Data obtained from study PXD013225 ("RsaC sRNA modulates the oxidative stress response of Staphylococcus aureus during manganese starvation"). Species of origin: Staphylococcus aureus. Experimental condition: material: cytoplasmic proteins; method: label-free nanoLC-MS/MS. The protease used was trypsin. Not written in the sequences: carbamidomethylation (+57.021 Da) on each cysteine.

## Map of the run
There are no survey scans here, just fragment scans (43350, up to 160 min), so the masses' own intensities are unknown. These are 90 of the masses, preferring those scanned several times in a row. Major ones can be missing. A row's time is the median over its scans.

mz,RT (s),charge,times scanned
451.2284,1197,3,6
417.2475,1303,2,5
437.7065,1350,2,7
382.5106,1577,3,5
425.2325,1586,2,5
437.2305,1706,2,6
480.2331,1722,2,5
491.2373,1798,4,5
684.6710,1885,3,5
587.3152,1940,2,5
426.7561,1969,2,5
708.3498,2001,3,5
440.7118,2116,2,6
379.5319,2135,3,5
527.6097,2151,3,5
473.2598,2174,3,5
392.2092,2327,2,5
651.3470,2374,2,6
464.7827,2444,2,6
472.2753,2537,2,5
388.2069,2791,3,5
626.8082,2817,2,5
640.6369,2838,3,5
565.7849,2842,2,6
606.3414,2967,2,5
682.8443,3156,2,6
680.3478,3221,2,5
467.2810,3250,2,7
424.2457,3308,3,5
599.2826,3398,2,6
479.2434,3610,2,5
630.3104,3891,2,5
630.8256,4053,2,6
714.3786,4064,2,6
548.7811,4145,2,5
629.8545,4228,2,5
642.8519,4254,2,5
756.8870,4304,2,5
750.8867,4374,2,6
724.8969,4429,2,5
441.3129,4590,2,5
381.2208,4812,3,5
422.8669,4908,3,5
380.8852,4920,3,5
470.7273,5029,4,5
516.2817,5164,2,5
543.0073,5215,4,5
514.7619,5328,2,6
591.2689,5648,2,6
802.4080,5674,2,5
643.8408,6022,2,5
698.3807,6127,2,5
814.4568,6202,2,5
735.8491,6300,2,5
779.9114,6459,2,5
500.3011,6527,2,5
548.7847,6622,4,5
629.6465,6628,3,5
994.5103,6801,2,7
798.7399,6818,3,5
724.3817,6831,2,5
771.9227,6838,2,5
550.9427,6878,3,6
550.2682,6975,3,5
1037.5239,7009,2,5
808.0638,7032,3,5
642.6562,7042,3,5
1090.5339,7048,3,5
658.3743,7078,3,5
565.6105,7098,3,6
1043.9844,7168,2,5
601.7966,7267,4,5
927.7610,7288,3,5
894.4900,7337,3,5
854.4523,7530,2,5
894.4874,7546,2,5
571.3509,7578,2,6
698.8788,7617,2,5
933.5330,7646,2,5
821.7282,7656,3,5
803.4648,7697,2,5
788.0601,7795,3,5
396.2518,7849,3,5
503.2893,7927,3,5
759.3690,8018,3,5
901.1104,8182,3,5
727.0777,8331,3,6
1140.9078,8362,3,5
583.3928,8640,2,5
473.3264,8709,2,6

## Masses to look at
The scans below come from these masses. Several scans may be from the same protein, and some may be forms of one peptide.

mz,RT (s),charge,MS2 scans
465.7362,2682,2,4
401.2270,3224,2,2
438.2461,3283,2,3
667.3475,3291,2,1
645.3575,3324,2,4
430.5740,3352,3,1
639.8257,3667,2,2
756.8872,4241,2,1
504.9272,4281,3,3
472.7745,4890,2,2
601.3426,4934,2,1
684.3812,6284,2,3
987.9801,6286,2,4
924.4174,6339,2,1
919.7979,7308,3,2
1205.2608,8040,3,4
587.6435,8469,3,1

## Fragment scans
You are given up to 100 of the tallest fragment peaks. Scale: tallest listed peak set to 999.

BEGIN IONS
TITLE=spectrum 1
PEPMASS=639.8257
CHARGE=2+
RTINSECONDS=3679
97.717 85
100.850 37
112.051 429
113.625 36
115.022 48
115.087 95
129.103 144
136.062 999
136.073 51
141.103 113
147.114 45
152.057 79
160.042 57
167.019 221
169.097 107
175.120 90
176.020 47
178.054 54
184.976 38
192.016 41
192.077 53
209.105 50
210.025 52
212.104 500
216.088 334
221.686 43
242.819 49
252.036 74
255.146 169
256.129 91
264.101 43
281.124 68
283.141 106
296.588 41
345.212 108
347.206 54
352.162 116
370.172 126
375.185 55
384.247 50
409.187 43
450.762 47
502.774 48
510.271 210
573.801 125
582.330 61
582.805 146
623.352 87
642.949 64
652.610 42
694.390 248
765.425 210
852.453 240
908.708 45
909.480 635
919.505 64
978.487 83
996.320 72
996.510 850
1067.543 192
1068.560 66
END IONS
Fragment matches:
175.120,y1
347.206,y3
510.271,y4
623.352,y5
694.390,y6
765.425,y7
852.453,y8
909.480,y9
996.510,y10
1067.543,y11
582.805,y12^2+
212.104,b3
283.141,b4
370.172,b5
978.487,y10-H2O
573.801,y12-H2O^2+
352.162,b5-H2O
409.187,b6-H2O
255.146,a4
141.103,int. PA-CO
169.097,int. PA
256.129,int. PAS
136.073,immonium Y
Assignment: GGPASGSAAIYTAR
Est. probability: 0.99
Next best: -
Source protein: Alkyl hydroperoxide reductase subunit F (ahpF, P66012)

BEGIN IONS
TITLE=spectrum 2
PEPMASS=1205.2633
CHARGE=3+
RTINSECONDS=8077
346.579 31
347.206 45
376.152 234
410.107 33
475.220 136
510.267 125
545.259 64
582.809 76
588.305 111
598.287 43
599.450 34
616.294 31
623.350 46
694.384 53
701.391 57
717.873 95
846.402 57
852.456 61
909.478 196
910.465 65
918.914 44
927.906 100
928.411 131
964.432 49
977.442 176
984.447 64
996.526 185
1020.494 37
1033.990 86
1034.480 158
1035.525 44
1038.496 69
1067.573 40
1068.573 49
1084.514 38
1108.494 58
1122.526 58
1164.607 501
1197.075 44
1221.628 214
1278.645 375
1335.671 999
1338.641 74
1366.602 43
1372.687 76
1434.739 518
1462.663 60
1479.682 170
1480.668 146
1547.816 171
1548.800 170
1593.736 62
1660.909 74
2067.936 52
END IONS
Compared with scan 1, the neutral mass is about 2335.13 Da heavier. Shared peaks include that scan's y3, y4, y5, y6, y8, y9, y10 and y12^2+.
Fragment matches:
347.206,y3
510.267,y4
623.350,y5
694.384,y6
852.456,y8
909.478,y9
996.526,y10
1164.607,y12
582.809,y12^2+
1221.628,y13
1278.645,y14
1335.671,y15
1434.739,y16
717.873,y16^2+
1547.816,y17
1660.909,y18
545.259,b6
616.294,b7
1108.494,b11
1479.682,b14
927.906,b17^2+
977.442,b18^2+
1033.990,b19^2+
1197.075,b23^2+
598.287,b7-H2O
918.914,b17-H2O^2+
588.305,a7
376.152,int. PYD
475.220,int. PYDV
701.391,int. PYDVLI
928.411,b17^2+ 13C
Assignment: LGSTADASEFENKEPYDVLIVGGGPASGSAAIYTAR
Est. probability: 0.99
Next best: -
Source protein: Alkyl hydroperoxide reductase subunit F (ahpF, P66012)

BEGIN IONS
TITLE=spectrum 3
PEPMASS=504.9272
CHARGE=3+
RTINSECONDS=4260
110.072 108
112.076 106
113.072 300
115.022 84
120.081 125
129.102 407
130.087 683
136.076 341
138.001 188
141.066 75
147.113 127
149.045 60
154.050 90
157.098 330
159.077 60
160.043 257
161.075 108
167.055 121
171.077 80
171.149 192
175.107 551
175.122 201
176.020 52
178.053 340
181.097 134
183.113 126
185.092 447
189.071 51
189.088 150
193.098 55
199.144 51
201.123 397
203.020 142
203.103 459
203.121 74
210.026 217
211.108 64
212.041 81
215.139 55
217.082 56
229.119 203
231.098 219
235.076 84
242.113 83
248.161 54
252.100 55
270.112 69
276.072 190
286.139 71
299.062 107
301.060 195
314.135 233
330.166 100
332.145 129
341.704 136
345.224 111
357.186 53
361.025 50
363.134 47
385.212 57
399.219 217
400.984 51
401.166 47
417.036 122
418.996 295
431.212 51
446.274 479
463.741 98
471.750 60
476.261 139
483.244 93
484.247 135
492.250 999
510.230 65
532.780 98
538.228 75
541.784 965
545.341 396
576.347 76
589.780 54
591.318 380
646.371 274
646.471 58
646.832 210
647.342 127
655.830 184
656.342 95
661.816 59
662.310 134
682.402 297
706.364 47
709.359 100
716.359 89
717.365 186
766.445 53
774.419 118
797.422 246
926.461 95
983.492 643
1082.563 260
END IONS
Fragment matches:
345.224,y3
446.274,y4
545.341,y5
682.402,y6
341.704,y6^2+
797.422,y7
399.219,y7^2+
926.461,y8
463.741,y8^2+
983.492,y9
492.250,y9^2+
1082.563,y10
541.784,y10^2+
591.318,y11^2+
655.830,y12^2+
706.364,y13^2+
203.103,b2
332.145,b3
431.212,b4
483.244,y9-H2O^2+
532.780,y10-H2O^2+
646.832,y12-H2O^2+
185.092,b2-H2O
314.135,b3-H2O
175.107,a2
129.102,int. VG-CO
141.066,int. TG-H2O
157.098,int. VG
159.077,int. TG
171.149,int. VV-CO
183.113,int. VT-H2O
199.144,int. VV
201.123,int. VT
211.108,int. EV-H2O
229.119,int. EV
231.098,int. TE
286.139,int. VGE
330.166,int. TEV
401.166,int. VGED
110.072,immonium H
Assignment: TTEVVGEDHVTGIR
Est. probability: 0.99
Next best: -
Source protein: Alkyl hydroperoxide reductase subunit F (ahpF, P66012)

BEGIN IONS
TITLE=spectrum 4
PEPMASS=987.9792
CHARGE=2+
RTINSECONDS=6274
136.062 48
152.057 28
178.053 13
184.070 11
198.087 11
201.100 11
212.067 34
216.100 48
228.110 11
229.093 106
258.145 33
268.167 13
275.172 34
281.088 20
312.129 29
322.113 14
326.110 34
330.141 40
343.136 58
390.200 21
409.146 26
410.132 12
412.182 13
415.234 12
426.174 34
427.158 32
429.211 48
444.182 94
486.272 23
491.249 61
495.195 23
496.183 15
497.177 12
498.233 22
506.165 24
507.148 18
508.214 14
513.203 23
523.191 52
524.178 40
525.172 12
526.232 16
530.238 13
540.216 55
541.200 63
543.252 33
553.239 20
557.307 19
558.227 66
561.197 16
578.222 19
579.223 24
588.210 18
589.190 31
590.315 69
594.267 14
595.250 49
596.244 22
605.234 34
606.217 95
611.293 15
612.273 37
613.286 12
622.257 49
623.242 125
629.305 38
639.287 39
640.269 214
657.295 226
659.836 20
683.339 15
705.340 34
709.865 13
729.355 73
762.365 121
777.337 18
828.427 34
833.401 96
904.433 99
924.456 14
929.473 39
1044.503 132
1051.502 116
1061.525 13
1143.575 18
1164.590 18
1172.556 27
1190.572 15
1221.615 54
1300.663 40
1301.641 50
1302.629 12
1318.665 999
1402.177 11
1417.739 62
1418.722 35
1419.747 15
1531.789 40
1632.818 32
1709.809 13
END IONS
Fragment matches:
275.172,y2
390.200,y3
491.249,y4
590.315,y5
705.340,y6
762.365,y7
833.401,y8
904.433,y9
1051.502,y10
1164.590,y11
1221.615,y12
1318.665,y13
659.836,y13^2+
1417.739,y14
1531.789,y15
1632.818,y16
229.093,b2
343.136,b3
444.182,b4
558.227,b5
657.295,b6
924.456,b9
258.145,y2-NH3
1300.663,y13-H2O
1301.641,y13-NH3
212.067,b2-NH3
326.110,b3-NH3
426.174,b4-H2O
427.158,b4-NH3
540.216,b5-H2O
541.200,b5-NH3
639.287,b6-H2O
640.269,b6-NH3
201.100,a2
629.305,a6
198.087,int. NT-H2O
216.100,int. NT
268.167,int. PGI
312.129,int. NNT-H2O
330.141,int. NNT
415.234,int. PGIF
429.211,int. NTNV
486.272,int. PGIFA
557.307,int. PGIFAA
Assignment: NNNTNVPGIFAAGDVTDQK
Est. probability: 0.99
Next best: -
Source protein: Alkyl hydroperoxide reductase subunit F (ahpF, P66012)

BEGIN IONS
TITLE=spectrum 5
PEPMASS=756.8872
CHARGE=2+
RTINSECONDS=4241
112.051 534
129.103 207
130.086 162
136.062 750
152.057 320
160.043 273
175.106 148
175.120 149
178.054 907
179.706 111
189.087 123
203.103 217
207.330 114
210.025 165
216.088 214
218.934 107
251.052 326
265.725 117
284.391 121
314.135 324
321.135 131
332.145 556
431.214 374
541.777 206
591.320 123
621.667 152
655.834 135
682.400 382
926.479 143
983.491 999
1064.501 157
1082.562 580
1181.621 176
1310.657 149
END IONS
Same neutral mass as scan 3, at another charge and at about the same time. Shared peaks include scan 3's b4, y6, y8, y9, y10, y10^2+, y11^2+ and y12^2+.
Fragment matches:
175.120,y1
682.400,y6
926.479,y8
983.491,y9
1082.562,y10
541.777,y10^2+
1181.621,y11
591.320,y11^2+
1310.657,y12
655.834,y12^2+
203.103,b2
332.145,b3
431.214,b4
314.135,b3-H2O
175.106,a2
Assignment: TTEVVGEDHVTGIR
Est. probability: 0.99
Next best: -
Source protein: Alkyl hydroperoxide reductase subunit F (ahpF, P66012)

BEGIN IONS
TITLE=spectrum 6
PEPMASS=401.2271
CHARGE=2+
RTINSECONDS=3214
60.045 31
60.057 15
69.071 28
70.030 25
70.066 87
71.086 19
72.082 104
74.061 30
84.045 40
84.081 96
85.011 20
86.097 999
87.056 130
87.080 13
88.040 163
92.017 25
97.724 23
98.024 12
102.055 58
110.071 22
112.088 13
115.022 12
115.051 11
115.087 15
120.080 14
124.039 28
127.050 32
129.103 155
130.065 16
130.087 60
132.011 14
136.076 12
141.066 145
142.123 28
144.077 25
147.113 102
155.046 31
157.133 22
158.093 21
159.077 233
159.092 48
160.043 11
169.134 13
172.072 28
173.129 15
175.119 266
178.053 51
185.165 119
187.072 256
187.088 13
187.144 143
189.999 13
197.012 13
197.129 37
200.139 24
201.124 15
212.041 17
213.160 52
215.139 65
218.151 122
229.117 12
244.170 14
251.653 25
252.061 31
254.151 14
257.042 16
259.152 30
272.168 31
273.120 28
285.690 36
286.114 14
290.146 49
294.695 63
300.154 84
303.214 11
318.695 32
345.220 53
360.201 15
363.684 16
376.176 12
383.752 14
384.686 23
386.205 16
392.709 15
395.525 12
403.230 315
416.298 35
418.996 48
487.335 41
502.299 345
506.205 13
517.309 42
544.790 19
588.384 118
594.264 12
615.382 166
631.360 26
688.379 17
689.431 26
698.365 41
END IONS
Fragment matches:
175.119,y1
290.146,y2
403.230,y3
502.299,y4
251.653,y4^2+
615.382,y5
187.072,b2
300.154,b3
158.093,y1-NH3
273.120,y2-NH3
386.205,y3-NH3
159.077,a2
185.165,int. IV-CO
201.124,int. ID-CO
213.160,int. IV
229.117,int. ID
72.082,immonium V
84.045,immonium E-H2O
86.097,immonium L/I
88.040,immonium D
102.055,immonium E
112.088,immonium R-NH3
Assignment: GEIVIDR
Est. probability: 0.99
Next best: -
Source protein: Alkyl hydroperoxide reductase subunit F (ahpF, P66012)

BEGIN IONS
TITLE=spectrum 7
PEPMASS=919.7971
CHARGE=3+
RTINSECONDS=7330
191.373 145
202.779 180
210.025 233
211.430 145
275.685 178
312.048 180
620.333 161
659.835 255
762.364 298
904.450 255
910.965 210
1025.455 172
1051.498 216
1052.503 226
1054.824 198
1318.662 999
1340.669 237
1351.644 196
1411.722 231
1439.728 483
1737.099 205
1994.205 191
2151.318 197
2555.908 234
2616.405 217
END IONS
Compared with scan 4, the neutral mass is about 782.43 Da heavier. The peaks in common include that scan's y7, y9, y10, y13 and y13^2+. Moved by the same mass: scan 4's b5 to 1340.669 (b12 here), b6 to 1439.728 (b13 here).
Fragment matches:
762.364,y7
904.450,y9
1051.498,y10
1318.662,y13
659.835,y13^2+
1340.669,b12
1439.728,b13
1411.722,a13
1052.503,y10 13C
Assignment: GEIVIDRNNNTNVPGIFAAGDVTDQK
Est. probability: 0.60
Next best: -
Source protein: Alkyl hydroperoxide reductase subunit F (ahpF, P66012), if the peptide is right

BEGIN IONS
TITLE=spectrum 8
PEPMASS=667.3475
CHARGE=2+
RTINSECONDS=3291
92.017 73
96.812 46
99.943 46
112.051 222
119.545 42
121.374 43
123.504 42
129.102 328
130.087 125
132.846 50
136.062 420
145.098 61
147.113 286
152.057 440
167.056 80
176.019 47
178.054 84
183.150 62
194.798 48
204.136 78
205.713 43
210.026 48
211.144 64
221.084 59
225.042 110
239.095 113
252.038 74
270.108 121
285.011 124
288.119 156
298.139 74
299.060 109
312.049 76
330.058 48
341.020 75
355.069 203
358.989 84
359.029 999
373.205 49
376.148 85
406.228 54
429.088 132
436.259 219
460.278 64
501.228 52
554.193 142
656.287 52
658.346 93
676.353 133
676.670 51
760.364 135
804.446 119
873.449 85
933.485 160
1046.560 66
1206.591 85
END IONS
Fragment matches:
147.113,y1
460.278,y4
676.353,y6
804.446,y7
933.485,y8
288.119,b3
658.346,b6
129.102,y1-H2O
130.087,y1-NH3
270.108,b3-H2O
145.098,a2
Assignment: ATDIEKTDEAIK
Est. probability: 0.99
Next best: -
Source protein: Alkyl hydroperoxide reductase subunit F (ahpF, P66012)

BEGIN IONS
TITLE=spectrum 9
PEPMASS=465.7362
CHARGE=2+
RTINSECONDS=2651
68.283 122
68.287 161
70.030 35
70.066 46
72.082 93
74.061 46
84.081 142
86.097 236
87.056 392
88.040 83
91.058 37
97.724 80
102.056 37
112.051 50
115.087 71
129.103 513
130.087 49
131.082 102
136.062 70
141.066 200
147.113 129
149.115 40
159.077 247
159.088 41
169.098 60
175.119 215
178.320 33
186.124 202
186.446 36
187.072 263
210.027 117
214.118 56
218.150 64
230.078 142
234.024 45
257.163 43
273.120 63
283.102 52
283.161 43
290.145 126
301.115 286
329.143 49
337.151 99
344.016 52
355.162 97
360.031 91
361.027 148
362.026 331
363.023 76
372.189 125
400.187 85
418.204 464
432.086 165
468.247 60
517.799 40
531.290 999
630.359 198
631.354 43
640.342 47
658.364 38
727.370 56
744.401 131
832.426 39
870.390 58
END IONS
Fragment matches:
175.119,y1
290.145,y2
418.204,y3
531.290,y4
630.359,y5
744.401,y6
187.072,b2
301.115,b3
400.187,b4
727.370,y6-NH3
283.102,b3-H2O
159.077,a2
273.120,a3
372.189,a4
186.124,int. NV-CO
214.118,int. NV
230.078,int. DN
72.082,immonium V
86.097,immonium L/I
87.056,immonium N
88.040,immonium D
Assignment: ADNVLQDR
Est. probability: 0.99
Next best: -
Source protein: Alkyl hydroperoxide reductase subunit F (ahpF, P66012)

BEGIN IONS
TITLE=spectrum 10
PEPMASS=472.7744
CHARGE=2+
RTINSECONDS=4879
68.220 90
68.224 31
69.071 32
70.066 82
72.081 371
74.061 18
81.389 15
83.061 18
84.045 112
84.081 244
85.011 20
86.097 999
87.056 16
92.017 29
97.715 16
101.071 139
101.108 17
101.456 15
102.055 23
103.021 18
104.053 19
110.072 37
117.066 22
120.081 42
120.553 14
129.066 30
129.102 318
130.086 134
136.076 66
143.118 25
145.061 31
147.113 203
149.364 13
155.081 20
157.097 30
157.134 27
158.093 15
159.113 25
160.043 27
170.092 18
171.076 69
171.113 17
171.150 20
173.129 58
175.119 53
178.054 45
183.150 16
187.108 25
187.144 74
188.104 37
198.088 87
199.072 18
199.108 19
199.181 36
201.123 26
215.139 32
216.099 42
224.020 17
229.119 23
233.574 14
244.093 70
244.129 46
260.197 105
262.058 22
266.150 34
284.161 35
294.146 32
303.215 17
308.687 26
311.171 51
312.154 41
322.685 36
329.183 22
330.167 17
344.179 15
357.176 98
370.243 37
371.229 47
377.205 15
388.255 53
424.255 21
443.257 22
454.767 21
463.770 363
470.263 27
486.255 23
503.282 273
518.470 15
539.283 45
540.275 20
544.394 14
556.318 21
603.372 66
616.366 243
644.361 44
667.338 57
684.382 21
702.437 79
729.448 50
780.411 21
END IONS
Fragment matches:
147.113,y1
260.197,y2
388.255,y3
503.282,y4
616.366,y5
308.687,y5^2+
729.448,y6
216.099,b2
329.183,b3
129.102,y1-H2O
130.086,y1-NH3
370.243,y3-H2O
371.229,y3-NH3
486.255,y4-NH3
198.088,b2-H2O
199.072,b2-NH3
311.171,b3-H2O
312.154,b3-NH3
424.255,b4-H2O
539.283,b5-H2O
667.338,b6-H2O
101.071,a1
188.104,a2
463.770,parent-H2O^2+
173.129,int. SI-CO
201.123,int. SI
229.119,int. ID
244.093,int. DQ
357.176,int. IDQ
470.263,int. IIDQ
84.045,immonium Q-NH3
84.081,immonium K-NH3
86.097,immonium L/I
101.108,immonium K
Assignment: QSIIDQIK
Est. probability: 0.99
Next best: -
Source protein: Alkyl hydroperoxide reductase subunit F (ahpF, P66012)

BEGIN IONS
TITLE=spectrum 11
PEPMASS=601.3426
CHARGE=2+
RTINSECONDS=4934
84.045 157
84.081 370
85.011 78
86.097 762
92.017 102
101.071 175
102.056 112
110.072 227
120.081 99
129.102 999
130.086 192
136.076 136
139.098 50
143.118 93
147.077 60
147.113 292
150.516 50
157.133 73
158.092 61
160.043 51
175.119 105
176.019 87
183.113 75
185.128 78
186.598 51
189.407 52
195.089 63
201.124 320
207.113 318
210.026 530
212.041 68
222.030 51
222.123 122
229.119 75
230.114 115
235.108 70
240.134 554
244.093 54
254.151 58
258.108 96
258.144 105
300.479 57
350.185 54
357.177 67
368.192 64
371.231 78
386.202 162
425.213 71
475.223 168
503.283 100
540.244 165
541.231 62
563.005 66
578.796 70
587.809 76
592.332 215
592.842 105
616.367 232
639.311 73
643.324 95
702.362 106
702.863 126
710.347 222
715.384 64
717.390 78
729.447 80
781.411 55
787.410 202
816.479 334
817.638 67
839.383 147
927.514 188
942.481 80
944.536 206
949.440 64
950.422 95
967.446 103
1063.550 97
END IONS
Compared with scan 10, this peptide measures about 257.14 Da heavier. Shared peaks include scan 10's y1, y4, y5 and y6.
Fragment matches:
147.113,y1
503.283,y4
616.367,y5
729.447,y6
816.479,y7
944.536,y8
258.144,b2
386.202,b3
942.481,b8
129.102,y1-H2O
130.086,y1-NH3
371.231,y3-NH3
927.514,y8-NH3
240.134,b2-H2O
368.192,b3-H2O
102.056,a1
592.332,parent-H2O^2+
357.177,int. IDQ
84.045,immonium E-H2O
84.081,immonium K-NH3
86.097,immonium L/I
101.071,immonium Q
Assignment: EKQSIIDQIK
Est. probability: 0.99
Next best: -
Source protein: Alkyl hydroperoxide reductase subunit F (ahpF, P66012)
Probably mixed in: SFQEAVDSYR (2+, m/z 601.28): y1 175.119, b2 235.108, y3 425.213, y4 540.244, y5 639.311, y6 710.347, y7 839.383, y8 967.446

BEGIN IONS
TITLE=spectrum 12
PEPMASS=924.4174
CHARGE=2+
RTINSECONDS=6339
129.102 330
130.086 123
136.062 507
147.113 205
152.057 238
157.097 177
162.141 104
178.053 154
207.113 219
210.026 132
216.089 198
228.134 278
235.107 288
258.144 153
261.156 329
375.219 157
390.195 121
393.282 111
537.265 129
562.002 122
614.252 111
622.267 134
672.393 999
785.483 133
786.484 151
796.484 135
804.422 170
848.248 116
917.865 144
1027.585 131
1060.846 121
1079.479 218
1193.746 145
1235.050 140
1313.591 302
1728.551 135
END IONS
Fragment matches:
147.113,y1
261.156,y2
390.195,y3
537.265,y4
804.422,y7
1079.479,y9
1313.591,y11
157.097,b2
228.134,b3
130.086,y1-NH3
129.102,a2
Assignment: GVAFCPHCDGPLFENK
Est. probability: 0.99
Next best: -
Source protein: Alkyl hydroperoxide reductase subunit F (ahpF, P66012)

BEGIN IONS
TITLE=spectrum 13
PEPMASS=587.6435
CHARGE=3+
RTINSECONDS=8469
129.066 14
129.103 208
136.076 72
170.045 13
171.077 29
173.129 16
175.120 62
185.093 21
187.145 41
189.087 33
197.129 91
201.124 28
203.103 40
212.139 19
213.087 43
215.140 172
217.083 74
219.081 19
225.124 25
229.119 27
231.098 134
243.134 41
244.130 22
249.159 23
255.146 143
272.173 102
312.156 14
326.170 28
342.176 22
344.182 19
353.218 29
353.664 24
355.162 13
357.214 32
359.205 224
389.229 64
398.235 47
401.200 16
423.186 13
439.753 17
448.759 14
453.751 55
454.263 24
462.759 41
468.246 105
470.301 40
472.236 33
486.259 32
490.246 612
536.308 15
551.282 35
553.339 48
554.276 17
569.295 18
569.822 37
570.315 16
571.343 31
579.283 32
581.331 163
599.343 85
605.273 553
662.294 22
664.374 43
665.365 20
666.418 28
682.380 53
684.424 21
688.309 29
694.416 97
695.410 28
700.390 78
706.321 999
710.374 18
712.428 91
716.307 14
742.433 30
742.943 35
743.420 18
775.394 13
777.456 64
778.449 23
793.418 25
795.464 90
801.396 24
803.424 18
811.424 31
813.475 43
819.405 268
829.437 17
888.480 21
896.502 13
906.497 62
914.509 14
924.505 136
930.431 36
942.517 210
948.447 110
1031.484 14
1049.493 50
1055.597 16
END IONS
Fragment matches:
175.120,y1
272.173,y2
359.205,y3
490.246,y4
605.273,y5
706.321,y6
353.664,y6^2+
819.405,y7
948.447,y8
1049.493,y9
243.134,b2
486.259,b4
599.343,b5
712.428,b6
813.475,b7
942.517,b8
1055.597,b9
255.146,y2-NH3
342.176,y3-NH3
472.236,y4-H2O
688.309,y6-H2O
801.396,y7-H2O
401.200,y7-H2O^2+
930.431,y8-H2O
1031.484,y9-H2O
225.124,b2-H2O
353.218,b3-H2O
468.246,b4-H2O
581.331,b5-H2O
694.416,b6-H2O
795.464,b7-H2O
398.235,b7-H2O^2+
924.505,b8-H2O
462.759,b8-H2O^2+
569.822,b10-H2O^2+
570.315,b10-NH3^2+
215.140,a2
571.343,a5
185.093,int. SP
189.087,int. TD-CO
201.124,int. DL-CO
203.103,int. TE-CO
213.087,int. TE-H2O
217.083,int. TD
219.081,int. MS
229.119,int. DL
231.098,int. TE
244.130,int. KD
326.170,int. LTE-H2O
344.182,int. LTE
357.214,int. LKD
470.301,int. LKDL
Assignment: ELKDLLTEITDMSPR
Est. probability: 0.99
Next best: -
Source protein: a variant or close relative of Alkyl hydroperoxide reductase subunit F (ahpF, P66012)

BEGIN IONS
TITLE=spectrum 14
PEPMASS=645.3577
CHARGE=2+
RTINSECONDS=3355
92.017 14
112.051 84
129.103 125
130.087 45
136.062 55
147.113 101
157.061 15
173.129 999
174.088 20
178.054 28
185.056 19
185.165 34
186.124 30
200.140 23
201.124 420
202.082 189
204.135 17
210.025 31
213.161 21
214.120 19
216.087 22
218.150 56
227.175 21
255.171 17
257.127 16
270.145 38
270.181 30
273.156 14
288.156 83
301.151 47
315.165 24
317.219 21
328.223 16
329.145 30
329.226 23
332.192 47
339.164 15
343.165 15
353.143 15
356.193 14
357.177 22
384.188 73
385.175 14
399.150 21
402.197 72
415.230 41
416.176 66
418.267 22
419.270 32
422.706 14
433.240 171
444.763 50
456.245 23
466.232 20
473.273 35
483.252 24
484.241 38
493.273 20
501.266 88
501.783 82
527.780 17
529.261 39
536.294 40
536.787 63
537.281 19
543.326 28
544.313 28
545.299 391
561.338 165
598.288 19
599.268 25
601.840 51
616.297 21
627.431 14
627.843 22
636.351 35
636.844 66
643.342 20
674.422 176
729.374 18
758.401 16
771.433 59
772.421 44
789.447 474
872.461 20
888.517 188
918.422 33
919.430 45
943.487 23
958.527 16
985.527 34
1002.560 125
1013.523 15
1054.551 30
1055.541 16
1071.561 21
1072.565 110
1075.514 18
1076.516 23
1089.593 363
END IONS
Fragment matches:
147.113,y1
218.150,y2
332.192,y3
433.240,y4
561.338,y5
674.422,y6
789.447,y7
888.517,y8
444.763,y8^2+
1002.560,y9
501.783,y9^2+
1089.593,y10
545.299,y10^2+
601.840,y11^2+
201.124,b2
288.156,b3
402.197,b4
501.266,b5
616.297,b6
729.374,b7
958.527,b9
1072.565,b10
536.787,b10^2+
129.103,y1-H2O
130.087,y1-NH3
200.140,y2-H2O
315.165,y3-NH3
415.230,y4-H2O
543.326,y5-H2O
544.313,y5-NH3
771.433,y7-H2O
772.421,y7-NH3
985.527,y9-NH3
493.273,y9-NH3^2+
536.294,y10-H2O^2+
270.145,b3-H2O
384.188,b4-H2O
385.175,b4-NH3
483.252,b5-H2O
484.241,b5-NH3
598.288,b6-H2O
599.268,b6-NH3
1054.551,b10-H2O
1055.541,b10-NH3
527.780,b10-H2O^2+
173.129,a2
473.273,a5
636.351,parent-H2O^2+
636.844,parent-NH3^2+
174.088,int. SN-CO
186.124,int. NV-CO
202.082,int. SN
214.120,int. NV
301.151,int. SNV
329.145,int. NVD
416.176,int. SNVD
Assignment: SLSNVDIKTNAK
Est. probability: 0.99
Next best: -
Source protein: Alkyl hydroperoxide reductase subunit F (ahpF, P66012)

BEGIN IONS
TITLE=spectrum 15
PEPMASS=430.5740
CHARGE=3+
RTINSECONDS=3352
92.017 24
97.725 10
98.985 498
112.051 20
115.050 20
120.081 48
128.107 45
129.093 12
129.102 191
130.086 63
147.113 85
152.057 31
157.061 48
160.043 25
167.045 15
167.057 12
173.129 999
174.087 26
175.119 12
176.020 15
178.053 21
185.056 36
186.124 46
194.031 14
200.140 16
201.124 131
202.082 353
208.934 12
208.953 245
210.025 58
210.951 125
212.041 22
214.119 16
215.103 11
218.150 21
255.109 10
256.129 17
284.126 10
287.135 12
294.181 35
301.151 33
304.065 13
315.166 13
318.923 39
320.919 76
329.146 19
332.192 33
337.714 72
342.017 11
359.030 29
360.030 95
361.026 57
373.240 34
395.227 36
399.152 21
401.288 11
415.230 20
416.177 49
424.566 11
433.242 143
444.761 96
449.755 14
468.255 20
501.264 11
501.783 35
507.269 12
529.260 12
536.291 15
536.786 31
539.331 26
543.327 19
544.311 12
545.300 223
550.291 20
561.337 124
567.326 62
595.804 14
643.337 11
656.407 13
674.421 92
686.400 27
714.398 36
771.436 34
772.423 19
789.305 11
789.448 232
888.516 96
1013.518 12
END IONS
The same neutral mass as scan 14, at another charge and at about the same time. The peaks in common include that scan's y4, y5, y6, y7, y8, y8^2+, y9^2+ and y10^2+.
Fragment matches:
147.113,y1
218.150,y2
332.192,y3
433.242,y4
561.337,y5
674.421,y6
337.714,y6^2+
789.448,y7
395.227,y7^2+
888.516,y8
444.761,y8^2+
501.783,y9^2+
545.300,y10^2+
201.124,b2
501.264,b5
536.786,b10^2+
129.102,y1-H2O
130.086,y1-NH3
200.140,y2-H2O
315.166,y3-NH3
415.230,y4-H2O
543.327,y5-H2O
544.311,y5-NH3
656.407,y6-H2O
771.436,y7-H2O
772.423,y7-NH3
536.291,y10-H2O^2+
173.129,a2
424.566,parent-H2O^3+
174.087,int. SN-CO
186.124,int. NV-CO
202.082,int. SN
214.119,int. NV
215.103,int. VD
287.135,int. TNA
301.151,int. SNV
329.146,int. NVD
416.177,int. SNVD
Assignment: SLSNVDIKTNAK
Est. probability: 0.99
Next best: -
Source protein: Alkyl hydroperoxide reductase subunit F (ahpF, P66012)

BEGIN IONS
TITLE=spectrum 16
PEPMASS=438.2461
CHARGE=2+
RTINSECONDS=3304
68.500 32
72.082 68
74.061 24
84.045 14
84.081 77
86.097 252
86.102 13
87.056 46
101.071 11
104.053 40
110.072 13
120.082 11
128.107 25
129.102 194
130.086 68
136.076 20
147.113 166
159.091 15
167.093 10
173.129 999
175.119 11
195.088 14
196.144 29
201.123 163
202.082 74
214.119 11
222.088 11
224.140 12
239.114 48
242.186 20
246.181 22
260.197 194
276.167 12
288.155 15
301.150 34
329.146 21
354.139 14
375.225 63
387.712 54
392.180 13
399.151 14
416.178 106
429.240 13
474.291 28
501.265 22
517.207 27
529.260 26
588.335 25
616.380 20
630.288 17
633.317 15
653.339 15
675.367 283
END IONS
Relative to scan 15, this peptide measures about 414.22 Da lighter. Shared peaks include scan 15's b2, b5 and y1. Moved by the same mass: that scan's y6 to 260.197 (y2 here), y7 to 375.225 (y3 here), y8 to 474.291 (y4 here).
Fragment matches:
147.113,y1
260.197,y2
375.225,y3
474.291,y4
588.335,y5
675.367,y6
201.123,b2
288.155,b3
501.265,b5
129.102,y1-H2O
130.086,y1-NH3
242.186,y2-H2O
173.129,a2
429.240,parent-H2O^2+
202.082,int. SN
214.119,int. NV
301.150,int. SNV
329.146,int. NVD
416.178,int. SNVD
72.082,immonium V
84.081,immonium K-NH3
86.097,immonium L/I
87.056,immonium N
Assignment: SLSNVDIK
Est. probability: 0.99
Next best: -
Source protein: Alkyl hydroperoxide reductase subunit F (ahpF, P66012)

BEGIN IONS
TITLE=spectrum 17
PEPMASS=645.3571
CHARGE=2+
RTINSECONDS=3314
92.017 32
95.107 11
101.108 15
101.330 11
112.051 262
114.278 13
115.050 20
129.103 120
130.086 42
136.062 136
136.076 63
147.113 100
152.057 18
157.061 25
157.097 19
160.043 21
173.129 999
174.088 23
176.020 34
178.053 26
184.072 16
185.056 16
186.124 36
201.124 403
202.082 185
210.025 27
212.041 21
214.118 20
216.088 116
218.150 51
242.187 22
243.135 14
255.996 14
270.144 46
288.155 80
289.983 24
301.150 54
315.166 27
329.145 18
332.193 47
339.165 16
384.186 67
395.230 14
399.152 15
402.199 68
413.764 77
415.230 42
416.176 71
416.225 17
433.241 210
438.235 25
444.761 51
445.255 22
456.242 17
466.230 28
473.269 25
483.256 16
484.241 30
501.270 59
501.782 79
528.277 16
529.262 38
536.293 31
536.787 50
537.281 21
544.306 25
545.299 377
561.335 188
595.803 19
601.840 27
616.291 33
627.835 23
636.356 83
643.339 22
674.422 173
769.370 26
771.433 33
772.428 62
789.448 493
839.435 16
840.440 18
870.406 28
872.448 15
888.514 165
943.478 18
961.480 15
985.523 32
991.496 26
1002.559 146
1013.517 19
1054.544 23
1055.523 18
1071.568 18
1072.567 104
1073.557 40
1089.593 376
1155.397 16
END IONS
Same neutral mass as scan 15, at another charge. Recurring here: that scan's y5, y6, y7, y7^2+, y8, y8^2+, y9^2+ and y10^2+.
Fragment matches:
147.113,y1
218.150,y2
332.193,y3
433.241,y4
561.335,y5
674.422,y6
789.448,y7
395.230,y7^2+
888.514,y8
444.761,y8^2+
1002.559,y9
501.782,y9^2+
1089.593,y10
545.299,y10^2+
601.840,y11^2+
201.124,b2
288.155,b3
402.199,b4
501.270,b5
616.291,b6
1072.567,b10
536.787,b10^2+
129.103,y1-H2O
130.086,y1-NH3
315.166,y3-NH3
415.230,y4-H2O
544.306,y5-NH3
771.433,y7-H2O
772.428,y7-NH3
985.523,y9-NH3
536.293,y10-H2O^2+
270.144,b3-H2O
384.186,b4-H2O
483.256,b5-H2O
484.241,b5-NH3
840.440,b8-NH3
1054.544,b10-H2O
528.277,b10-NH3^2+
173.129,a2
473.269,a5
636.356,parent-H2O^2+
174.088,int. SN-CO
184.072,int. SN-H2O
186.124,int. NV-CO
202.082,int. SN
214.118,int. NV
242.187,int. IK
301.150,int. SNV
329.145,int. NVD
416.176,int. SNVD
101.108,immonium K
Assignment: SLSNVDIKTNAK
Est. probability: 0.99
Next best: -
Source protein: Alkyl hydroperoxide reductase subunit F (ahpF, P66012)

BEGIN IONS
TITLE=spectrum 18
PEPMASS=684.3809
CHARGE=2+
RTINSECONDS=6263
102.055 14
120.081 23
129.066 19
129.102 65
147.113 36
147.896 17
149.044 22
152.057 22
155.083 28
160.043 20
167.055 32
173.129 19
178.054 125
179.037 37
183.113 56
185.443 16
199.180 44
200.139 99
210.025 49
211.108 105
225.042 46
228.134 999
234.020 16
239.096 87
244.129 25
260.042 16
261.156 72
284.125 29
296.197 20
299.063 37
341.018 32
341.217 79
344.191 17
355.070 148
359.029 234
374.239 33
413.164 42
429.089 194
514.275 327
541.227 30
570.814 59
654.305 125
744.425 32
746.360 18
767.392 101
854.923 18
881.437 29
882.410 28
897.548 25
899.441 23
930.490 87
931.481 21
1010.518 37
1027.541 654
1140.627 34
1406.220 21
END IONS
Fragment matches:
147.113,y1
261.156,y2
374.239,y3
744.425,y6
930.490,y8
1027.541,y9
514.275,y9^2+
1140.627,y10
570.814,y10^2+
228.134,b2
341.217,b3
881.437,b8
129.102,y1-H2O
244.129,y2-NH3
1010.518,y9-NH3
211.108,b2-NH3
200.139,a2
155.083,int. PG
284.125,int. PGE
413.164,int. PGEE
541.227,int. PGEEQ
654.305,int. PGEEQL
102.055,immonium E
Assignment: LNIPGEEQLINK
Est. probability: 0.99
Next best: -
Source protein: Alkyl hydroperoxide reductase subunit F (ahpF, P66012)

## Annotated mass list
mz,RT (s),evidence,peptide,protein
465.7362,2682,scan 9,ADNVLQDR,ahpF
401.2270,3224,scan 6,GEIVIDR,ahpF
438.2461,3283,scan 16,SLSNVDIK,ahpF
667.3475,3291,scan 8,ATDIEKTDEAIK,ahpF
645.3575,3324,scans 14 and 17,SLSNVDIKTNAK,ahpF
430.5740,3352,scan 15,SLSNVDIKTNAK,ahpF
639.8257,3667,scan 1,GGPASGSAAIYTAR,ahpF
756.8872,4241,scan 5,TTEVVGEDHVTGIR,ahpF
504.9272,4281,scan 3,TTEVVGEDHVTGIR,ahpF
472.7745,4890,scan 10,QSIIDQIK,ahpF
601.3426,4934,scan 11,EKQSIIDQIK,ahpF
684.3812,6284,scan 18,LNIPGEEQLINK,ahpF
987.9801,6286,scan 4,NNNTNVPGIFAAGDVTDQK,ahpF
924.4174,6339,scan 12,GVAFCPHCDGPLFENK,ahpF
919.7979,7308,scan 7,GEIVIDRNNNTNVPGIFAAGDVTDQK (uncertain),"ahpF, if the peptide is right"
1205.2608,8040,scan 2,LGSTADASEFENKEPYDVLIVGGGPASGSAAIYTAR,ahpF
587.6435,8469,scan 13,ELKDLLTEITDMSPR,a variant or close relative of ahpF

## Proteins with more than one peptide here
- Scans 1, 2, 3, 4, 5, 6, 8, 9, 10, 11, 12, 13, 14, 15, 16, 17 and 18: 14 peptides of Alkyl hydroperoxide reductase subunit F (ahpF, P66012) or of its close relatives. Scan 7 may belong here too.